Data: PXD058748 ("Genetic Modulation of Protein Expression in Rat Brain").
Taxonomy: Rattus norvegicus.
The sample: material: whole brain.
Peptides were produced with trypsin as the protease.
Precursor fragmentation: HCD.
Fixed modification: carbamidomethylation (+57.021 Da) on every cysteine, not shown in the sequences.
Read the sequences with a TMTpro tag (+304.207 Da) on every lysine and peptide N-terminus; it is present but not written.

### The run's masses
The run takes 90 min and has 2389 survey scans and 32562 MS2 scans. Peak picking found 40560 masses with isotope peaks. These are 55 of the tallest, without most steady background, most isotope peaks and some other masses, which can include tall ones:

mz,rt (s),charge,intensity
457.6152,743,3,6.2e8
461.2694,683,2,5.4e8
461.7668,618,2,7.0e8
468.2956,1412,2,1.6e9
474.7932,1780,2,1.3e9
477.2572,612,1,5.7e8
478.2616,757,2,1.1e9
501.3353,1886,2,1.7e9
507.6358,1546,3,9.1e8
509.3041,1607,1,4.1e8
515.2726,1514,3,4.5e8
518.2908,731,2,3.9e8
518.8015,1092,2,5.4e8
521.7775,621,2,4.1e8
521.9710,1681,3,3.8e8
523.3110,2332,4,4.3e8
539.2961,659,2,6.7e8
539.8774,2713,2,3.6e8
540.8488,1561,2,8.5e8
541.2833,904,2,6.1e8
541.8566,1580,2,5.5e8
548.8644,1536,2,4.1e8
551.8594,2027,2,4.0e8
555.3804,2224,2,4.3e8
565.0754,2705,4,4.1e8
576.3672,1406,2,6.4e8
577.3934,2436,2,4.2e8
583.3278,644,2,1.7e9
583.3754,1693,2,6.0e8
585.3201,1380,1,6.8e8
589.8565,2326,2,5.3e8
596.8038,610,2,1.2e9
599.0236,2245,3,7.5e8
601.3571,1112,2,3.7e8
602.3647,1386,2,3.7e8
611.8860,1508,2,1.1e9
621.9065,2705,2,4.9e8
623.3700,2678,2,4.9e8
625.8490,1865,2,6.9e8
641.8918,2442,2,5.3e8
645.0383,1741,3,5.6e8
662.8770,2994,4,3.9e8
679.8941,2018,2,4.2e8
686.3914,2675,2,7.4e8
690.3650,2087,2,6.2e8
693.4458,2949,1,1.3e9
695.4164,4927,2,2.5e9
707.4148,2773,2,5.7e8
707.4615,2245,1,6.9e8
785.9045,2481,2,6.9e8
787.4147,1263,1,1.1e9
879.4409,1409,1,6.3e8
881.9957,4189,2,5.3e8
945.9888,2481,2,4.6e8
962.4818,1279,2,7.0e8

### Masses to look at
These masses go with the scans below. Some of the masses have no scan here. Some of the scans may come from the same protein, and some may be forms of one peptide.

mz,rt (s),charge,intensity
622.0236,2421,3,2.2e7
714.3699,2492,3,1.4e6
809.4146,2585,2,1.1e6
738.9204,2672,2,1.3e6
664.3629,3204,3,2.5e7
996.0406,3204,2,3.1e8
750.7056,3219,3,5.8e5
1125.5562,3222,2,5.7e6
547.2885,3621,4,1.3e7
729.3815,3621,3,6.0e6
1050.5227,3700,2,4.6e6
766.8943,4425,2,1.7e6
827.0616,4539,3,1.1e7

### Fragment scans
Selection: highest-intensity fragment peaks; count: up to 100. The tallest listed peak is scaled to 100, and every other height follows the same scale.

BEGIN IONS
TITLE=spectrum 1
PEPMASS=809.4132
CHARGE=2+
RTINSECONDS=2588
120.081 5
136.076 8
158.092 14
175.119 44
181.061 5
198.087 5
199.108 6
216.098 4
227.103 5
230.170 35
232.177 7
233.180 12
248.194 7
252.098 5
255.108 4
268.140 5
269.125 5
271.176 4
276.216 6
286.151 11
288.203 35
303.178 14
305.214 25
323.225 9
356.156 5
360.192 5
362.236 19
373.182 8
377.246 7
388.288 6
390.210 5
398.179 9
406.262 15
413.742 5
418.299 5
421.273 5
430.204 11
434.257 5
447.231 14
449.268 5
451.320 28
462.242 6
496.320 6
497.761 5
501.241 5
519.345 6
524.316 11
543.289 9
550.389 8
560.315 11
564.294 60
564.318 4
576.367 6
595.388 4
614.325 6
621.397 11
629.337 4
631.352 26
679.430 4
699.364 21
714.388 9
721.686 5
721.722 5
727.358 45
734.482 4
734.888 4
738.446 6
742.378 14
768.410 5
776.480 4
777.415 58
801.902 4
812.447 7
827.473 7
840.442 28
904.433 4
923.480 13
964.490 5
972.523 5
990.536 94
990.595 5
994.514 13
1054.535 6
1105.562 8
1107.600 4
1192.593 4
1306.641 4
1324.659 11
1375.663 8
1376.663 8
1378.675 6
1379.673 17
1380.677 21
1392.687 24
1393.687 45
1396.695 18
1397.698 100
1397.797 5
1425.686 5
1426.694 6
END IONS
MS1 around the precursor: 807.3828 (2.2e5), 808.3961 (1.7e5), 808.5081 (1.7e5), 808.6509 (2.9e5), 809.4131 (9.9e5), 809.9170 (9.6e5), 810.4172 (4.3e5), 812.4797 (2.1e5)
Peaks accounted for: {"136.076": "imm. Y", "158.092": "y1-NH3", "175.119": "y1", "286.151": "y2-NH3", "303.178": "y2", "305.214": "tag ion", "362.236": "b1", "373.182": "y3-NH3", "390.210": "y3", "421.273": "a2", "430.204": "y4-NH3", "447.231": "y4", "449.268": "b2", "543.289": "y5-NH3", "560.315": "y5", "564.294": "b3", "614.325": "y6-NH3", "631.352": "y6", "699.364": "a4", "714.388": "y7-CH4SO", "727.358": "b4", "777.415": "precursor-CH4SO 2+", "812.447": "a5", "827.473": "y8-CH4SO", "840.442": "b5", "923.480": "b6-CH4SO", "990.536": "y9-CH4SO", "994.514": "b7-CH4SO", "1054.535": "y9", "1105.562": "y10-CH4SO", "1107.600": "b8-CH4SO", "1192.593": "y11-CH4SO", "1426.694": "b11-NH3"}
Proposed sequence: GSDYLM[Oxidation]ALGSQR - 0.99

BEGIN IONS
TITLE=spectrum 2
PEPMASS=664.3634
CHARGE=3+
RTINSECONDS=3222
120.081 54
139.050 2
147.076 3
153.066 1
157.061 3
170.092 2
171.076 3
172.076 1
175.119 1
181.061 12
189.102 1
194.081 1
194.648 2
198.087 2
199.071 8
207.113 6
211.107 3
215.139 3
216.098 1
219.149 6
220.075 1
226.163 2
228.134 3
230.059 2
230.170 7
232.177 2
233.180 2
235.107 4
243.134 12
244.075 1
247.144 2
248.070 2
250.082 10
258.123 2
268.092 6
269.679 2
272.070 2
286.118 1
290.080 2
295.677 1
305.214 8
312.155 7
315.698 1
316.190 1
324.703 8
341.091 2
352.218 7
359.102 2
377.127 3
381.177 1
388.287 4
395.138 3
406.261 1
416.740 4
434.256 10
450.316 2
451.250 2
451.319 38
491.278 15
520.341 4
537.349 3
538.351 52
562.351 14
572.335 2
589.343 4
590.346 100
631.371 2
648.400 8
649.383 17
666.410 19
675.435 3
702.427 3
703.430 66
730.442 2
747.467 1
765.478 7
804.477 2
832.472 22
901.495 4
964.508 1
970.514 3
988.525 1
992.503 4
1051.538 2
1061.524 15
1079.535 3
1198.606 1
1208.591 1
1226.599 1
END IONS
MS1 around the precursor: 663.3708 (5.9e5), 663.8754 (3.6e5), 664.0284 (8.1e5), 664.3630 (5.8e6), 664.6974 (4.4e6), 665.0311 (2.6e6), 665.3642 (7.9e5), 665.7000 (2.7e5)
Peaks accounted for: {"120.081": "imm. F", "198.087": "int QS-H2O", "207.113": "int SF-CO", "215.139": "int IE-CO", "216.098": "int QS", "219.149": "int FV-CO", "220.075": "int CS-CO", "226.163": "y1 2+", "228.134": "int VQ", "230.059": "int CS-H2O", "235.107": "int SF", "243.134": "int IE", "247.144": "int FV", "248.070": "int CS", "269.679": "y2 2+", "272.070": "int EC-H2O", "290.080": "int EC", "305.214": "tag ion", "324.703": "y3-H2O 2+", "377.127": "int CSF-H2O", "395.138": "int CSF", "406.261": "a1", "434.256": "b1", "451.319": "y1", "491.278": "b2", "520.341": "y2-H2O", "538.351": "y2", "562.351": "a3", "572.335": "b3-H2O", "590.346": "b3", "648.400": "y3-H2O", "649.383": "y3-NH3", "666.410": "y3", "675.435": "a4", "703.430": "b4", "747.467": "y4-H2O", "765.478": "y4", "804.477": "a5", "832.472": "b5", "964.508": "a6", "992.503": "b6", "1051.538": "a7", "1061.524": "b7-H2O", "1079.535": "b7", "1198.606": "a8", "1208.591": "b8-H2O", "1226.599": "b8"}
Proposed sequence: EGVIECSFVQSK - 0.99

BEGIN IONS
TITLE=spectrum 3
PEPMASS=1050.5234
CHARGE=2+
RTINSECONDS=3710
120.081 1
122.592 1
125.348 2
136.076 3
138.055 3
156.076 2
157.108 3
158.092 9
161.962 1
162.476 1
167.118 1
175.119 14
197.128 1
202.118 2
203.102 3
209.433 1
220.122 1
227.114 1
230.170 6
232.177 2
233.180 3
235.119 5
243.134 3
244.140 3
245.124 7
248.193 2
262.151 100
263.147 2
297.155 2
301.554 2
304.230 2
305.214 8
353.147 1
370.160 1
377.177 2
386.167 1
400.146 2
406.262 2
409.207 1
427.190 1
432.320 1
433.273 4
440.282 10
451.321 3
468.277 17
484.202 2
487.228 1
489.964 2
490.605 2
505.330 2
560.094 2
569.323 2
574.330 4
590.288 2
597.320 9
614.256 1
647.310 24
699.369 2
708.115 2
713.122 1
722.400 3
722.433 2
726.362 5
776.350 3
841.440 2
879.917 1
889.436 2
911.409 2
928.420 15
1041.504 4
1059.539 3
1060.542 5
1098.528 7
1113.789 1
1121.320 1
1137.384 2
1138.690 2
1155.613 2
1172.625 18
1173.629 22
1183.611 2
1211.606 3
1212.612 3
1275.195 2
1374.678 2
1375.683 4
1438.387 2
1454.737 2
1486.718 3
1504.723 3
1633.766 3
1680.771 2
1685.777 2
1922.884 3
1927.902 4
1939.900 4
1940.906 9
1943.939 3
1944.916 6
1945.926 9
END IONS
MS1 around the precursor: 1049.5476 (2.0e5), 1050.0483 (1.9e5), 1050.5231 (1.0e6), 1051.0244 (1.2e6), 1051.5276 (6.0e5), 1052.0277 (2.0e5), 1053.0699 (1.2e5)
Peaks accounted for: {"136.076": "imm. Y", "157.108": "y1-H2O", "158.092": "y1-NH3", "175.119": "y1", "243.134": "int LE", "244.140": "y2-H2O", "245.124": "y2-NH3", "262.151": "y2", "305.214": "tag ion", "377.177": "y3", "440.282": "a1", "468.277": "b1", "569.323": "a2", "590.288": "y6", "597.320": "b2", "647.310": "y7", "726.362": "b3", "776.350": "y8", "889.436": "y9", "928.420": "b5", "1041.504": "b6", "1059.539": "y11", "1098.528": "b7", "1172.625": "y12", "1173.629": "y12 M+1", "1183.611": "a8", "1211.606": "b8", "1212.612": "b8 M+1", "1374.678": "y14"}
Proposed sequence: YEESDLGLLEGGVGDSR - 0.99

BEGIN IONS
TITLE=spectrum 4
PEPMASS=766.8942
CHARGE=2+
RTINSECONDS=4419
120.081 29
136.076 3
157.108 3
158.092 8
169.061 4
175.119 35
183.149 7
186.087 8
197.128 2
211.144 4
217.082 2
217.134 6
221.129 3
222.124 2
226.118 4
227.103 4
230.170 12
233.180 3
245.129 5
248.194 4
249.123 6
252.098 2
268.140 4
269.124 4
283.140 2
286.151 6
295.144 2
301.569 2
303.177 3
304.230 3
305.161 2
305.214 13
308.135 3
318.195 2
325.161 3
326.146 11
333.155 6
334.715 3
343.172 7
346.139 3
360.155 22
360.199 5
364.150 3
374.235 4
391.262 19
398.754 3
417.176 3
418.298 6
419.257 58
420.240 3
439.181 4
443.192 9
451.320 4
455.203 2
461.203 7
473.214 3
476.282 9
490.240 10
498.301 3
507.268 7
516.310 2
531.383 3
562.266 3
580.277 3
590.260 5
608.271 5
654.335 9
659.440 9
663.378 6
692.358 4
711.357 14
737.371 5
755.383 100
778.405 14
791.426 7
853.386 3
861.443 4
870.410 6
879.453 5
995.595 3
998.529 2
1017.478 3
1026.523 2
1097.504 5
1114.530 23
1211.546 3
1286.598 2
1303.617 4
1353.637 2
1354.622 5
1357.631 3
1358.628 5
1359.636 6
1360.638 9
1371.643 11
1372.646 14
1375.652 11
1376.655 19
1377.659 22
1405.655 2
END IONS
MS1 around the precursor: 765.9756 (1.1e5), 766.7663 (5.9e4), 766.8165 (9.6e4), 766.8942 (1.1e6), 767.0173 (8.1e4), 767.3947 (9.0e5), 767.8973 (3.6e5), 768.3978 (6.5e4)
Peaks accounted for: {"120.081": "imm. F", "157.108": "y1-H2O", "158.092": "y1-NH3", "175.119": "y1", "186.087": "int GQ", "217.082": "int DT", "217.134": "int PF-CO", "221.129": "int TF-CO", "245.129": "int PF", "249.123": "int TF", "286.151": "y2-NH3", "295.144": "int FF", "303.177": "y2", "305.214": "tag ion", "333.155": "int FGQ", "343.172": "y3-NH3", "346.139": "int FDT-H2O", "360.155": "int PFD", "360.199": "y3", "364.150": "int FDT", "391.262": "a1", "419.257": "b1", "461.203": "int PFDT", "490.240": "y4-NH3", "498.301": "b2-H2O", "507.268": "y4", "516.310": "b2", "608.271": "int PFDTF", "654.335": "y5", "663.378": "b3", "737.371": "y6-H2O", "755.383": "y6", "778.405": "b4", "853.386": "y7-NH3", "861.443": "b5-H2O", "870.410": "y7", "879.453": "b5", "998.529": "a6", "1017.478": "y8", "1026.523": "b6", "1097.504": "y9-NH3", "1114.530": "y9"}
Proposed sequence: NPFDTFFGQR - 0.99

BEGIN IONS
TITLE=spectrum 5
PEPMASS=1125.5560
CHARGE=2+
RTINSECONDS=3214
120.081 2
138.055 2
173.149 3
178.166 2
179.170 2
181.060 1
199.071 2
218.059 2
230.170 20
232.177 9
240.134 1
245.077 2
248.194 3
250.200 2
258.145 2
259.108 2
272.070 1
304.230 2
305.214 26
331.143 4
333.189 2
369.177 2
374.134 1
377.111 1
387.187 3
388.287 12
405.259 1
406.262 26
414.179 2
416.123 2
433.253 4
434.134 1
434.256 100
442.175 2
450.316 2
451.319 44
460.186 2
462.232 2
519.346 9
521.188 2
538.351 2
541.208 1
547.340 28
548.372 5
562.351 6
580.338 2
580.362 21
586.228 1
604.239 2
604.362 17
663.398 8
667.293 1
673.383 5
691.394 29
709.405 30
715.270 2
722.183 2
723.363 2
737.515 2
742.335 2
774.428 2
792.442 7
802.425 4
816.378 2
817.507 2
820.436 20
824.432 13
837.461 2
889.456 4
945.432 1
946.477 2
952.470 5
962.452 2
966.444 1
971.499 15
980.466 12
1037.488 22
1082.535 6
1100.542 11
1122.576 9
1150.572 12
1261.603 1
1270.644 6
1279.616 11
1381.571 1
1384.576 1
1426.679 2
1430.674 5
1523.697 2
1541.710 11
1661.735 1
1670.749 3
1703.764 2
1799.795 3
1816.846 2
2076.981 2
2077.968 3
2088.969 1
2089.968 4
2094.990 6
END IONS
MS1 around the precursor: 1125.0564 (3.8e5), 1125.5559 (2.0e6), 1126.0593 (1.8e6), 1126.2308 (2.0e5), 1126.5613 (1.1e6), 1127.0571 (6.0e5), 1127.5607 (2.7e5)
Peaks accounted for: {"120.081": "imm. F", "218.059": "int CG", "240.134": "int LGS-H2O", "245.077": "int DE", "258.145": "int LGS", "305.214": "tag ion", "331.143": "int CGI", "377.111": "int SEC", "387.187": "int LGSE", "406.262": "a1", "434.134": "int GSEC", "434.256": "b1", "451.319": "y1", "460.186": "int ECGI", "519.346": "a2", "521.188": "int EFDE", "547.340": "b2", "562.351": "y2-H2O", "580.362": "y2", "604.362": "b3", "663.398": "a4", "673.383": "b4-H2O", "691.394": "b4", "709.405": "y3", "792.442": "a5", "802.425": "b5-H2O", "820.436": "b5", "824.432": "y4", "952.470": "a6", "962.452": "b6-H2O", "971.499": "y5", "980.466": "b6", "1037.488": "b7", "1082.535": "y6-H2O", "1100.542": "y6", "1122.576": "a8", "1150.572": "b8", "1261.603": "b9-H2O", "1270.644": "y8", "1279.616": "b9", "1426.679": "b10", "1430.674": "y9", "1523.697": "b11-H2O", "1541.710": "b11", "1670.749": "b12", "1703.764": "y12", "1799.795": "b13", "1816.846": "y13"}
Proposed sequence: ELGSECGIEFDEEK - 0.99

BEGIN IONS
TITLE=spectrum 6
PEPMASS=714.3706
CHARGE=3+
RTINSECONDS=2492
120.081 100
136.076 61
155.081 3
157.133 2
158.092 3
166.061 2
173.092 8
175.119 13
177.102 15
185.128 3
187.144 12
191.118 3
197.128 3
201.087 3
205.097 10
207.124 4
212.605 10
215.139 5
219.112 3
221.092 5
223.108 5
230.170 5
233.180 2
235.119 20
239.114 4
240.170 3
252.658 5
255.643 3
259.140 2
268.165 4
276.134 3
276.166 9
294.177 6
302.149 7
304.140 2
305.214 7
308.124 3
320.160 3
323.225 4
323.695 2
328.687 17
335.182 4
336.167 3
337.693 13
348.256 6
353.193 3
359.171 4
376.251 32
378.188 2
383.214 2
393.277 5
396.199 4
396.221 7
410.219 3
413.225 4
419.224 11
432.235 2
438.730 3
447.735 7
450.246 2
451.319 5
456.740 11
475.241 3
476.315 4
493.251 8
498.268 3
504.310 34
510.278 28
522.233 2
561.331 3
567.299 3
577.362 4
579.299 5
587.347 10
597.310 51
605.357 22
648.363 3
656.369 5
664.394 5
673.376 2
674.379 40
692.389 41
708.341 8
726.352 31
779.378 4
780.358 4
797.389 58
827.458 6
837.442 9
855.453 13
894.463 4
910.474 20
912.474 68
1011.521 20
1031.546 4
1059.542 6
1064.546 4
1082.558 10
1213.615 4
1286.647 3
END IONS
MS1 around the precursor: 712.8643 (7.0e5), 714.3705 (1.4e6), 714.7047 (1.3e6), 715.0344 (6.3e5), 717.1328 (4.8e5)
Peaks accounted for: {"120.081": "imm. F", "136.076": "imm. Y", "155.081": "int AT-H2O", "157.133": "int LA-CO", "158.092": "y1-NH3", "173.092": "int AT", "175.119": "y1", "177.102": "int GF-CO", "185.128": "int LA", "187.144": "int TL-CO", "191.118": "int FA-CO", "197.128": "int TL-H2O", "201.087": "int AE", "205.097": "int GF", "207.124": "int PH-CO", "215.139": "int TL", "219.112": "int FA", "221.092": "int YG", "235.119": "int PH", "239.114": "int HT", "255.643": "y4 2+", "259.140": "y2-NH3", "276.134": "int GFA", "276.166": "y2", "302.149": "int FAT-H2O", "305.214": "tag ion", "308.124": "int SYG", "320.160": "int FAT", "336.167": "int PHT", "348.256": "a1", "376.251": "b1", "396.199": "y3-NH3", "413.225": "y3", "476.315": "a2", "493.251": "y4-NH3", "504.310": "b2", "510.278": "y4", "577.362": "a3", "579.299": "y5-H2O", "587.347": "b3-H2O", "597.310": "y5", "605.357": "b3", "664.394": "a4", "674.379": "b4-H2O", "692.389": "b4", "708.341": "y6-H2O", "726.352": "y6", "779.378": "y7-H2O", "780.358": "y7-NH3", "797.389": "y7", "827.458": "a5", "837.442": "b5-H2O", "855.453": "b5", "894.463": "b6-H2O", "910.474": "y8", "912.474": "b6", "1011.521": "y9", "1031.546": "a7", "1059.542": "b7", "1064.546": "y10-H2O", "1082.558": "y10", "1213.615": "b9-H2O", "1286.647": "y12"}
Proposed sequence: AQTSYGFATLAESPHTR - 0.99

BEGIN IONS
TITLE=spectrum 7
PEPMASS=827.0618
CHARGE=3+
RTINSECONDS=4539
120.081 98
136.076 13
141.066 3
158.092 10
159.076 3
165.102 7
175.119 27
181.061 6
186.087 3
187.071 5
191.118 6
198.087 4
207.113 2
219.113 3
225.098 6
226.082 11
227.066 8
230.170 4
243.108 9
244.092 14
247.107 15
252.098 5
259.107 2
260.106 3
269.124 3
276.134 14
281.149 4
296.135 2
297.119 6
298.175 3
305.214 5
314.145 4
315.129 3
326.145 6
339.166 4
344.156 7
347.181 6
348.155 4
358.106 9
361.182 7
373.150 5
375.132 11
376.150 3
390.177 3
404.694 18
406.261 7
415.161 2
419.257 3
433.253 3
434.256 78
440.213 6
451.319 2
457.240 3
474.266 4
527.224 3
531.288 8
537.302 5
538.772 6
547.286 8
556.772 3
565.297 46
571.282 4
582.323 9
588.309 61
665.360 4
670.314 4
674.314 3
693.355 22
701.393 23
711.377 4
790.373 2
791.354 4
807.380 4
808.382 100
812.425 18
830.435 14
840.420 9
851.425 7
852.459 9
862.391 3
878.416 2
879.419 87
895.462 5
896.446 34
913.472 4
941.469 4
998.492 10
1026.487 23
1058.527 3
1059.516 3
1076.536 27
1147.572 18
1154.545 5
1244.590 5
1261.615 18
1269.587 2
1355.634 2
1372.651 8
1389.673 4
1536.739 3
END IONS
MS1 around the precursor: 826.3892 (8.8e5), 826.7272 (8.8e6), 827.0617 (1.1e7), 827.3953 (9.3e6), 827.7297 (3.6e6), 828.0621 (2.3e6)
Peaks accounted for: {"120.081": "imm. F", "136.076": "imm. Y", "158.092": "y1-NH3", "159.076": "int DA-CO", "175.119": "y1", "186.087": "int NA", "187.071": "int DA", "191.118": "int AF-CO", "219.113": "int AF", "243.108": "int QN", "244.092": "int QD", "260.106": "int MQ", "276.134": "int FQ", "305.214": "tag ion", "314.145": "int QNA", "315.129": "int QDA", "344.156": "y3-NH3", "361.182": "y3", "375.132": "int MQD", "390.177": "int FQN", "406.261": "a1", "434.256": "b1", "457.240": "y4-NH3", "474.266": "y4", "531.288": "y5", "537.302": "a2", "547.286": "b2-H2O", "565.297": "b2", "571.282": "y6-NH3", "588.309": "y6", "665.360": "a3", "693.355": "b3", "701.393": "y7", "790.373": "b4-H2O", "791.354": "b4-NH3", "808.382": "b4", "812.425": "y8-H2O", "830.435": "y8", "851.425": "a5", "862.391": "b5-NH3", "879.419": "b5", "913.472": "y9-CH4SO", "998.492": "a6", "1026.487": "b6", "1076.536": "y10-CH4SO", "1147.572": "y11-CH4SO", "1154.545": "b7", "1261.615": "y12-CH4SO", "1389.673": "y13-CH4SO", "1536.739": "y14-CH4SO"}
Proposed sequence: EMQDAFQNAYM[Oxidation]ELGGLGER - 0.90

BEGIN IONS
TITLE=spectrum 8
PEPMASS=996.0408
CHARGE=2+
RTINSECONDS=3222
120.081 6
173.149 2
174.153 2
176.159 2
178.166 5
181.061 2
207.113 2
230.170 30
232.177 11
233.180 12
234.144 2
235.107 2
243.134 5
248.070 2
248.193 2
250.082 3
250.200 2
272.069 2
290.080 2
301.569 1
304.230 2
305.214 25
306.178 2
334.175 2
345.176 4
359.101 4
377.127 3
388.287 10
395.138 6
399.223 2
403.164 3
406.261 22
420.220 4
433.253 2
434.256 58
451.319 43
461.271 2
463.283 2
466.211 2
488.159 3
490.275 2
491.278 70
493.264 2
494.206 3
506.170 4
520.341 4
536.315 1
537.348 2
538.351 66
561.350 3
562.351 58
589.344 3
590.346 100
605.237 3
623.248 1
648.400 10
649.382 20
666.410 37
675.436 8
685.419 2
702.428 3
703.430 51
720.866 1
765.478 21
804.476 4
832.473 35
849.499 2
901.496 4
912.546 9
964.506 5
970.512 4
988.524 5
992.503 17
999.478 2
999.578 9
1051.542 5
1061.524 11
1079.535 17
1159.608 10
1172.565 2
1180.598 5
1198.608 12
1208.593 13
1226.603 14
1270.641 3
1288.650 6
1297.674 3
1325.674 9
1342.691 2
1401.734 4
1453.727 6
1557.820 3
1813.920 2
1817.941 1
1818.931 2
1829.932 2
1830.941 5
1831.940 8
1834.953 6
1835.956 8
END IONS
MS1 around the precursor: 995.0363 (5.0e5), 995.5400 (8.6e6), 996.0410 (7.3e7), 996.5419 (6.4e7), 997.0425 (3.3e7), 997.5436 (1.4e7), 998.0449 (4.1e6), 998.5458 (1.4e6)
The same neutral mass as scan 2, in a different charge state and at about the same time. The peaks in common include scan 2's b5, b6, b7, b8, y1, y2, y3 and y4.
Peaks accounted for: {"120.081": "imm. F", "207.113": "int SF-CO", "235.107": "int SF", "243.134": "int IE", "248.070": "int CS", "272.069": "int EC-H2O", "290.080": "int EC", "305.214": "tag ion", "334.175": "int SFV", "377.127": "int CSF-H2O", "395.138": "int CSF", "399.223": "int GVIE", "403.164": "int IEC", "406.261": "a1", "434.256": "b1", "451.319": "y1", "463.283": "a2", "491.278": "b2", "494.206": "int CSFV", "520.341": "y2-H2O", "538.351": "y2", "562.351": "a3", "590.346": "b3", "648.400": "y3-H2O", "649.382": "y3-NH3", "666.410": "y3", "675.436": "a4", "685.419": "b4-H2O", "703.430": "b4", "765.478": "y4", "804.476": "a5", "832.473": "b5", "912.546": "y5", "964.506": "a6", "992.503": "b6", "999.578": "y6", "1051.542": "a7", "1061.524": "b7-H2O", "1079.535": "b7", "1159.608": "y7", "1198.608": "a8", "1208.593": "b8-H2O", "1226.603": "b8", "1270.641": "y8-H2O", "1288.650": "y8", "1297.674": "a9", "1325.674": "b9", "1401.734": "y9", "1453.727": "b10", "1557.820": "y11"}
Proposed sequence: EGVIECSFVQSK - 0.99

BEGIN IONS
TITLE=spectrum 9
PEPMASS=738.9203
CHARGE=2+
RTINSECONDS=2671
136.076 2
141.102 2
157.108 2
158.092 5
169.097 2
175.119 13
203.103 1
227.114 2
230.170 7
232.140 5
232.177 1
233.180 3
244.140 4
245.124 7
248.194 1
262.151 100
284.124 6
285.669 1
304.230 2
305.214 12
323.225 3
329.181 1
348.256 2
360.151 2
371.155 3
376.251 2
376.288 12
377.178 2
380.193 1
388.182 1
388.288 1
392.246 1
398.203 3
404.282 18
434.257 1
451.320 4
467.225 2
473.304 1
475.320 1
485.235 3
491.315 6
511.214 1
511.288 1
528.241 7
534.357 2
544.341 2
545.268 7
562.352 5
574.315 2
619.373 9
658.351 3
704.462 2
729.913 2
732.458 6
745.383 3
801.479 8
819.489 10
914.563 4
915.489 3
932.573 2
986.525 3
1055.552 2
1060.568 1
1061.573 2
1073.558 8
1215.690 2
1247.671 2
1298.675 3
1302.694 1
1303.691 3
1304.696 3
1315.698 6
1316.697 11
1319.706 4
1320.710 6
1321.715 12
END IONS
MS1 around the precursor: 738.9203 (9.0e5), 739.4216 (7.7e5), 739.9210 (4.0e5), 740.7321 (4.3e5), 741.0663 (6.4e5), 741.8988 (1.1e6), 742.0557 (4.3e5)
Peaks accounted for: {"141.102": "int PA-CO", "157.108": "y1-H2O", "158.092": "y1-NH3", "169.097": "int PA", "175.119": "y1", "244.140": "y2-H2O", "245.124": "y2-NH3", "262.151": "y2", "284.124": "int PAD", "305.214": "tag ion", "329.181": "int SAGL", "360.151": "y3-NH3", "371.155": "int PADS", "376.288": "a1", "377.178": "y3", "404.282": "b1", "473.304": "b2-H2O", "491.315": "b2", "528.241": "y5-NH3", "534.357": "a3", "544.341": "b3-H2O", "545.268": "y5", "562.352": "b3", "619.373": "b4", "658.351": "y6", "704.462": "a5", "729.913": "precursor-H2O 2+", "732.458": "b5", "745.383": "y7", "801.479": "b6-H2O", "819.489": "b6", "914.563": "b7-H2O", "915.489": "y9", "932.573": "b7", "986.525": "y10", "1055.552": "y11-H2O", "1073.558": "y11", "1215.690": "b10"}
Proposed sequence: VSAGLSLPADSR - 0.99

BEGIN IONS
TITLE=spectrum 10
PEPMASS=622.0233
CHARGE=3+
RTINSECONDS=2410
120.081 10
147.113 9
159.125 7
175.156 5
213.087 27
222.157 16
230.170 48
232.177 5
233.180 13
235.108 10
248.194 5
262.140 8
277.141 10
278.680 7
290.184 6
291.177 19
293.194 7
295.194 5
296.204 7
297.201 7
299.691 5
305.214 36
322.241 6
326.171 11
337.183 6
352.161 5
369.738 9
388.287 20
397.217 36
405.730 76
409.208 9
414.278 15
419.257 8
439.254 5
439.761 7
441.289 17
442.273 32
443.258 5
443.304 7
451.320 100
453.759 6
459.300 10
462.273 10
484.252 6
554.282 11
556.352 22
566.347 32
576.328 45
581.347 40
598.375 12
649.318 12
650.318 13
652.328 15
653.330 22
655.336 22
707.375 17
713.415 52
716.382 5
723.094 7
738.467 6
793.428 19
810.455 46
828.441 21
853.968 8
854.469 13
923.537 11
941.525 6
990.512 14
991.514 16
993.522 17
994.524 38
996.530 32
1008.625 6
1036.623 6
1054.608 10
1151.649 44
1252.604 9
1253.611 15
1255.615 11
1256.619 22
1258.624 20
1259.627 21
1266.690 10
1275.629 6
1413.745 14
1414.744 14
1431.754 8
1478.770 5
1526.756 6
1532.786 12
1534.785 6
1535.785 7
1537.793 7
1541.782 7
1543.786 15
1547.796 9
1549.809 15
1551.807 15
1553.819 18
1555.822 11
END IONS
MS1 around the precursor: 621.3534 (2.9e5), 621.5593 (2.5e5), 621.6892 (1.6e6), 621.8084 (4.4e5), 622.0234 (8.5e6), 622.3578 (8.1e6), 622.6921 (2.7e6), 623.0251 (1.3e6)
Peaks accounted for: {"120.081": "imm. F", "213.087": "int PD", "291.177": "b2-NH3 2+", "299.691": "b2 2+", "305.214": "tag ion", "326.171": "int PDL", "397.217": "b4-NH3 2+", "405.730": "b4 2+", "414.278": "a1", "439.254": "int PDLI", "442.273": "b1", "451.320": "y1", "453.759": "b5-NH3 2+", "462.273": "b5 2+", "554.282": "int PDLID", "566.347": "y2", "576.328": "b7 2+", "581.347": "b2-NH3", "598.375": "b2", "707.375": "b9 2+", "713.415": "y3", "793.428": "b4-NH3", "810.455": "b4", "828.441": "y4", "923.537": "b5", "941.525": "y5", "1008.625": "a6", "1036.623": "b6", "1054.608": "y6", "1151.649": "b7", "1266.690": "y8", "1413.745": "b9", "1414.744": "b9 M+1"}
Proposed sequence: HRPDLIDFDK - 0.99

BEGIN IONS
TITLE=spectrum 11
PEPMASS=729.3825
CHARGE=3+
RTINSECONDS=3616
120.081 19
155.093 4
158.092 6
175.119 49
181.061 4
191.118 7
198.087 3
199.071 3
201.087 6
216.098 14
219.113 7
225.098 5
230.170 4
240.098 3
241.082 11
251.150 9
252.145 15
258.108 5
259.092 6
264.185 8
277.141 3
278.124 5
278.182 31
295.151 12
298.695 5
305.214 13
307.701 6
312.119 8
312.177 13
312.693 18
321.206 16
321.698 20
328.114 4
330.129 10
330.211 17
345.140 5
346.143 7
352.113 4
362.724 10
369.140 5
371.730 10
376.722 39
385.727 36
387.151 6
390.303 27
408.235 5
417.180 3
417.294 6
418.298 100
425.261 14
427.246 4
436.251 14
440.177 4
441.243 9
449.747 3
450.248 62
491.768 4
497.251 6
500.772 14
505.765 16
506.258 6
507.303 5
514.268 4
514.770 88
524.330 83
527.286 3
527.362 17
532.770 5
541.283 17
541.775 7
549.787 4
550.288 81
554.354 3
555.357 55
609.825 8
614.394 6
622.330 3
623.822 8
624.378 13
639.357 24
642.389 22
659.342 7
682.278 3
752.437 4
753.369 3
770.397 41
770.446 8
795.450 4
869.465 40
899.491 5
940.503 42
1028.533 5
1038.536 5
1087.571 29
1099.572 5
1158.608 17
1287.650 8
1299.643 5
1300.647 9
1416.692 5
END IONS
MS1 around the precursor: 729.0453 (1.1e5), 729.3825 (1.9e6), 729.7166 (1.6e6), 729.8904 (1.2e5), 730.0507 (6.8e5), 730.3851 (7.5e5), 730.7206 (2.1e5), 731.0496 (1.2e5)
Peaks accounted for: {"120.081": "imm. F", "158.092": "y1-NH3", "175.119": "y1", "191.118": "int AF-CO", "198.087": "int SQ-H2O", "201.087": "int EA", "216.098": "int SQ", "219.113": "int AF", "225.098": "int HS", "240.098": "int QE-H2O", "241.082": "int EE-H2O", "251.150": "int LH", "258.108": "int QE", "259.092": "int EE", "278.182": "b2 2+", "295.151": "y2-NH3", "305.214": "tag ion", "312.119": "int EEA-H2O", "312.177": "y2", "312.693": "b3-H2O 2+", "321.698": "b3 2+", "330.129": "int EEA", "345.140": "int SQE", "346.143": "int VMD", "369.140": "int QEE-H2O", "376.722": "b4-H2O 2+", "385.727": "b4 2+", "387.151": "int QEE", "390.303": "a1", "408.235": "y3-NH3", "417.180": "int AVMD", "418.298": "b1", "425.261": "y3", "441.243": "b5-H2O 2+", "450.248": "b5 2+", "505.765": "b6-H2O 2+", "506.258": "b6-NH3 2+", "507.303": "y4-NH3", "514.770": "b6 2+", "524.330": "y4", "527.362": "a2", "541.283": "b7-H2O 2+", "541.775": "b7-NH3 2+", "550.288": "b7 2+", "555.357": "b2", "614.394": "a3", "622.330": "y5-NH3", "623.822": "b8 2+", "624.378": "b3-H2O", "639.357": "y5", "642.389": "b3", "659.342": "b9 2+", "752.437": "b4-H2O", "753.369": "y6-NH3", "770.397": "y6", "770.446": "b4", "869.465": "y7", "899.491": "b5", "940.503": "y8", "1028.533": "b6", "1087.571": "y9", "1099.572": "b7", "1158.608": "y10", "1287.650": "y11", "1300.647": "b9-NH3", "1416.692": "y12"}
Proposed sequence: IHSQEEAFAVMDVLHR - 0.99

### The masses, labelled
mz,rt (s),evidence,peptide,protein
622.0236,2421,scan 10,HRPDLIDFDK,Sptbn1
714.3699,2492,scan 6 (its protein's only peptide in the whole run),AQTSYGFATLAESPHTR,C2cd4c (rests on one peptide)
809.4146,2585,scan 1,GSDYLM[Oxidation]ALGSQR,Pdxk
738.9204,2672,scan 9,VSAGLSLPADSR,Epg5
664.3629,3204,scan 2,EGVIECSFVQSK,Mdh2
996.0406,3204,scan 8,EGVIECSFVQSK,Mdh2
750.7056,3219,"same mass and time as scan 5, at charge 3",ELGSECGIEFDEEK,Ddost
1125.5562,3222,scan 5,ELGSECGIEFDEEK,Ddost
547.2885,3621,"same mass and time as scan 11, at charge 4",IHSQEEAFAVMDVLHR,Pdxk
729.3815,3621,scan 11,IHSQEEAFAVMDVLHR,Pdxk
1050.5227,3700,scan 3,YEESDLGLLEGGVGDSR,Setd3
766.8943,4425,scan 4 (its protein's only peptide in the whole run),NPFDTFFGQR,"DnaJ (Hsp40) homolog, subfamily B, member 1 (Predicted), isoform CRA_a (A6IYD8) (rests on one peptide)"
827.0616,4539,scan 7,EMQDAFQNAYM[Oxidation]ELGGLGER,Atp1a2

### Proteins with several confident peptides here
- Scans 1 and 11: 2 peptides of Pyridoxal kinase (Pdxk, O35331). These scans cover residues 162-177 and 195-206 of its 312 residues.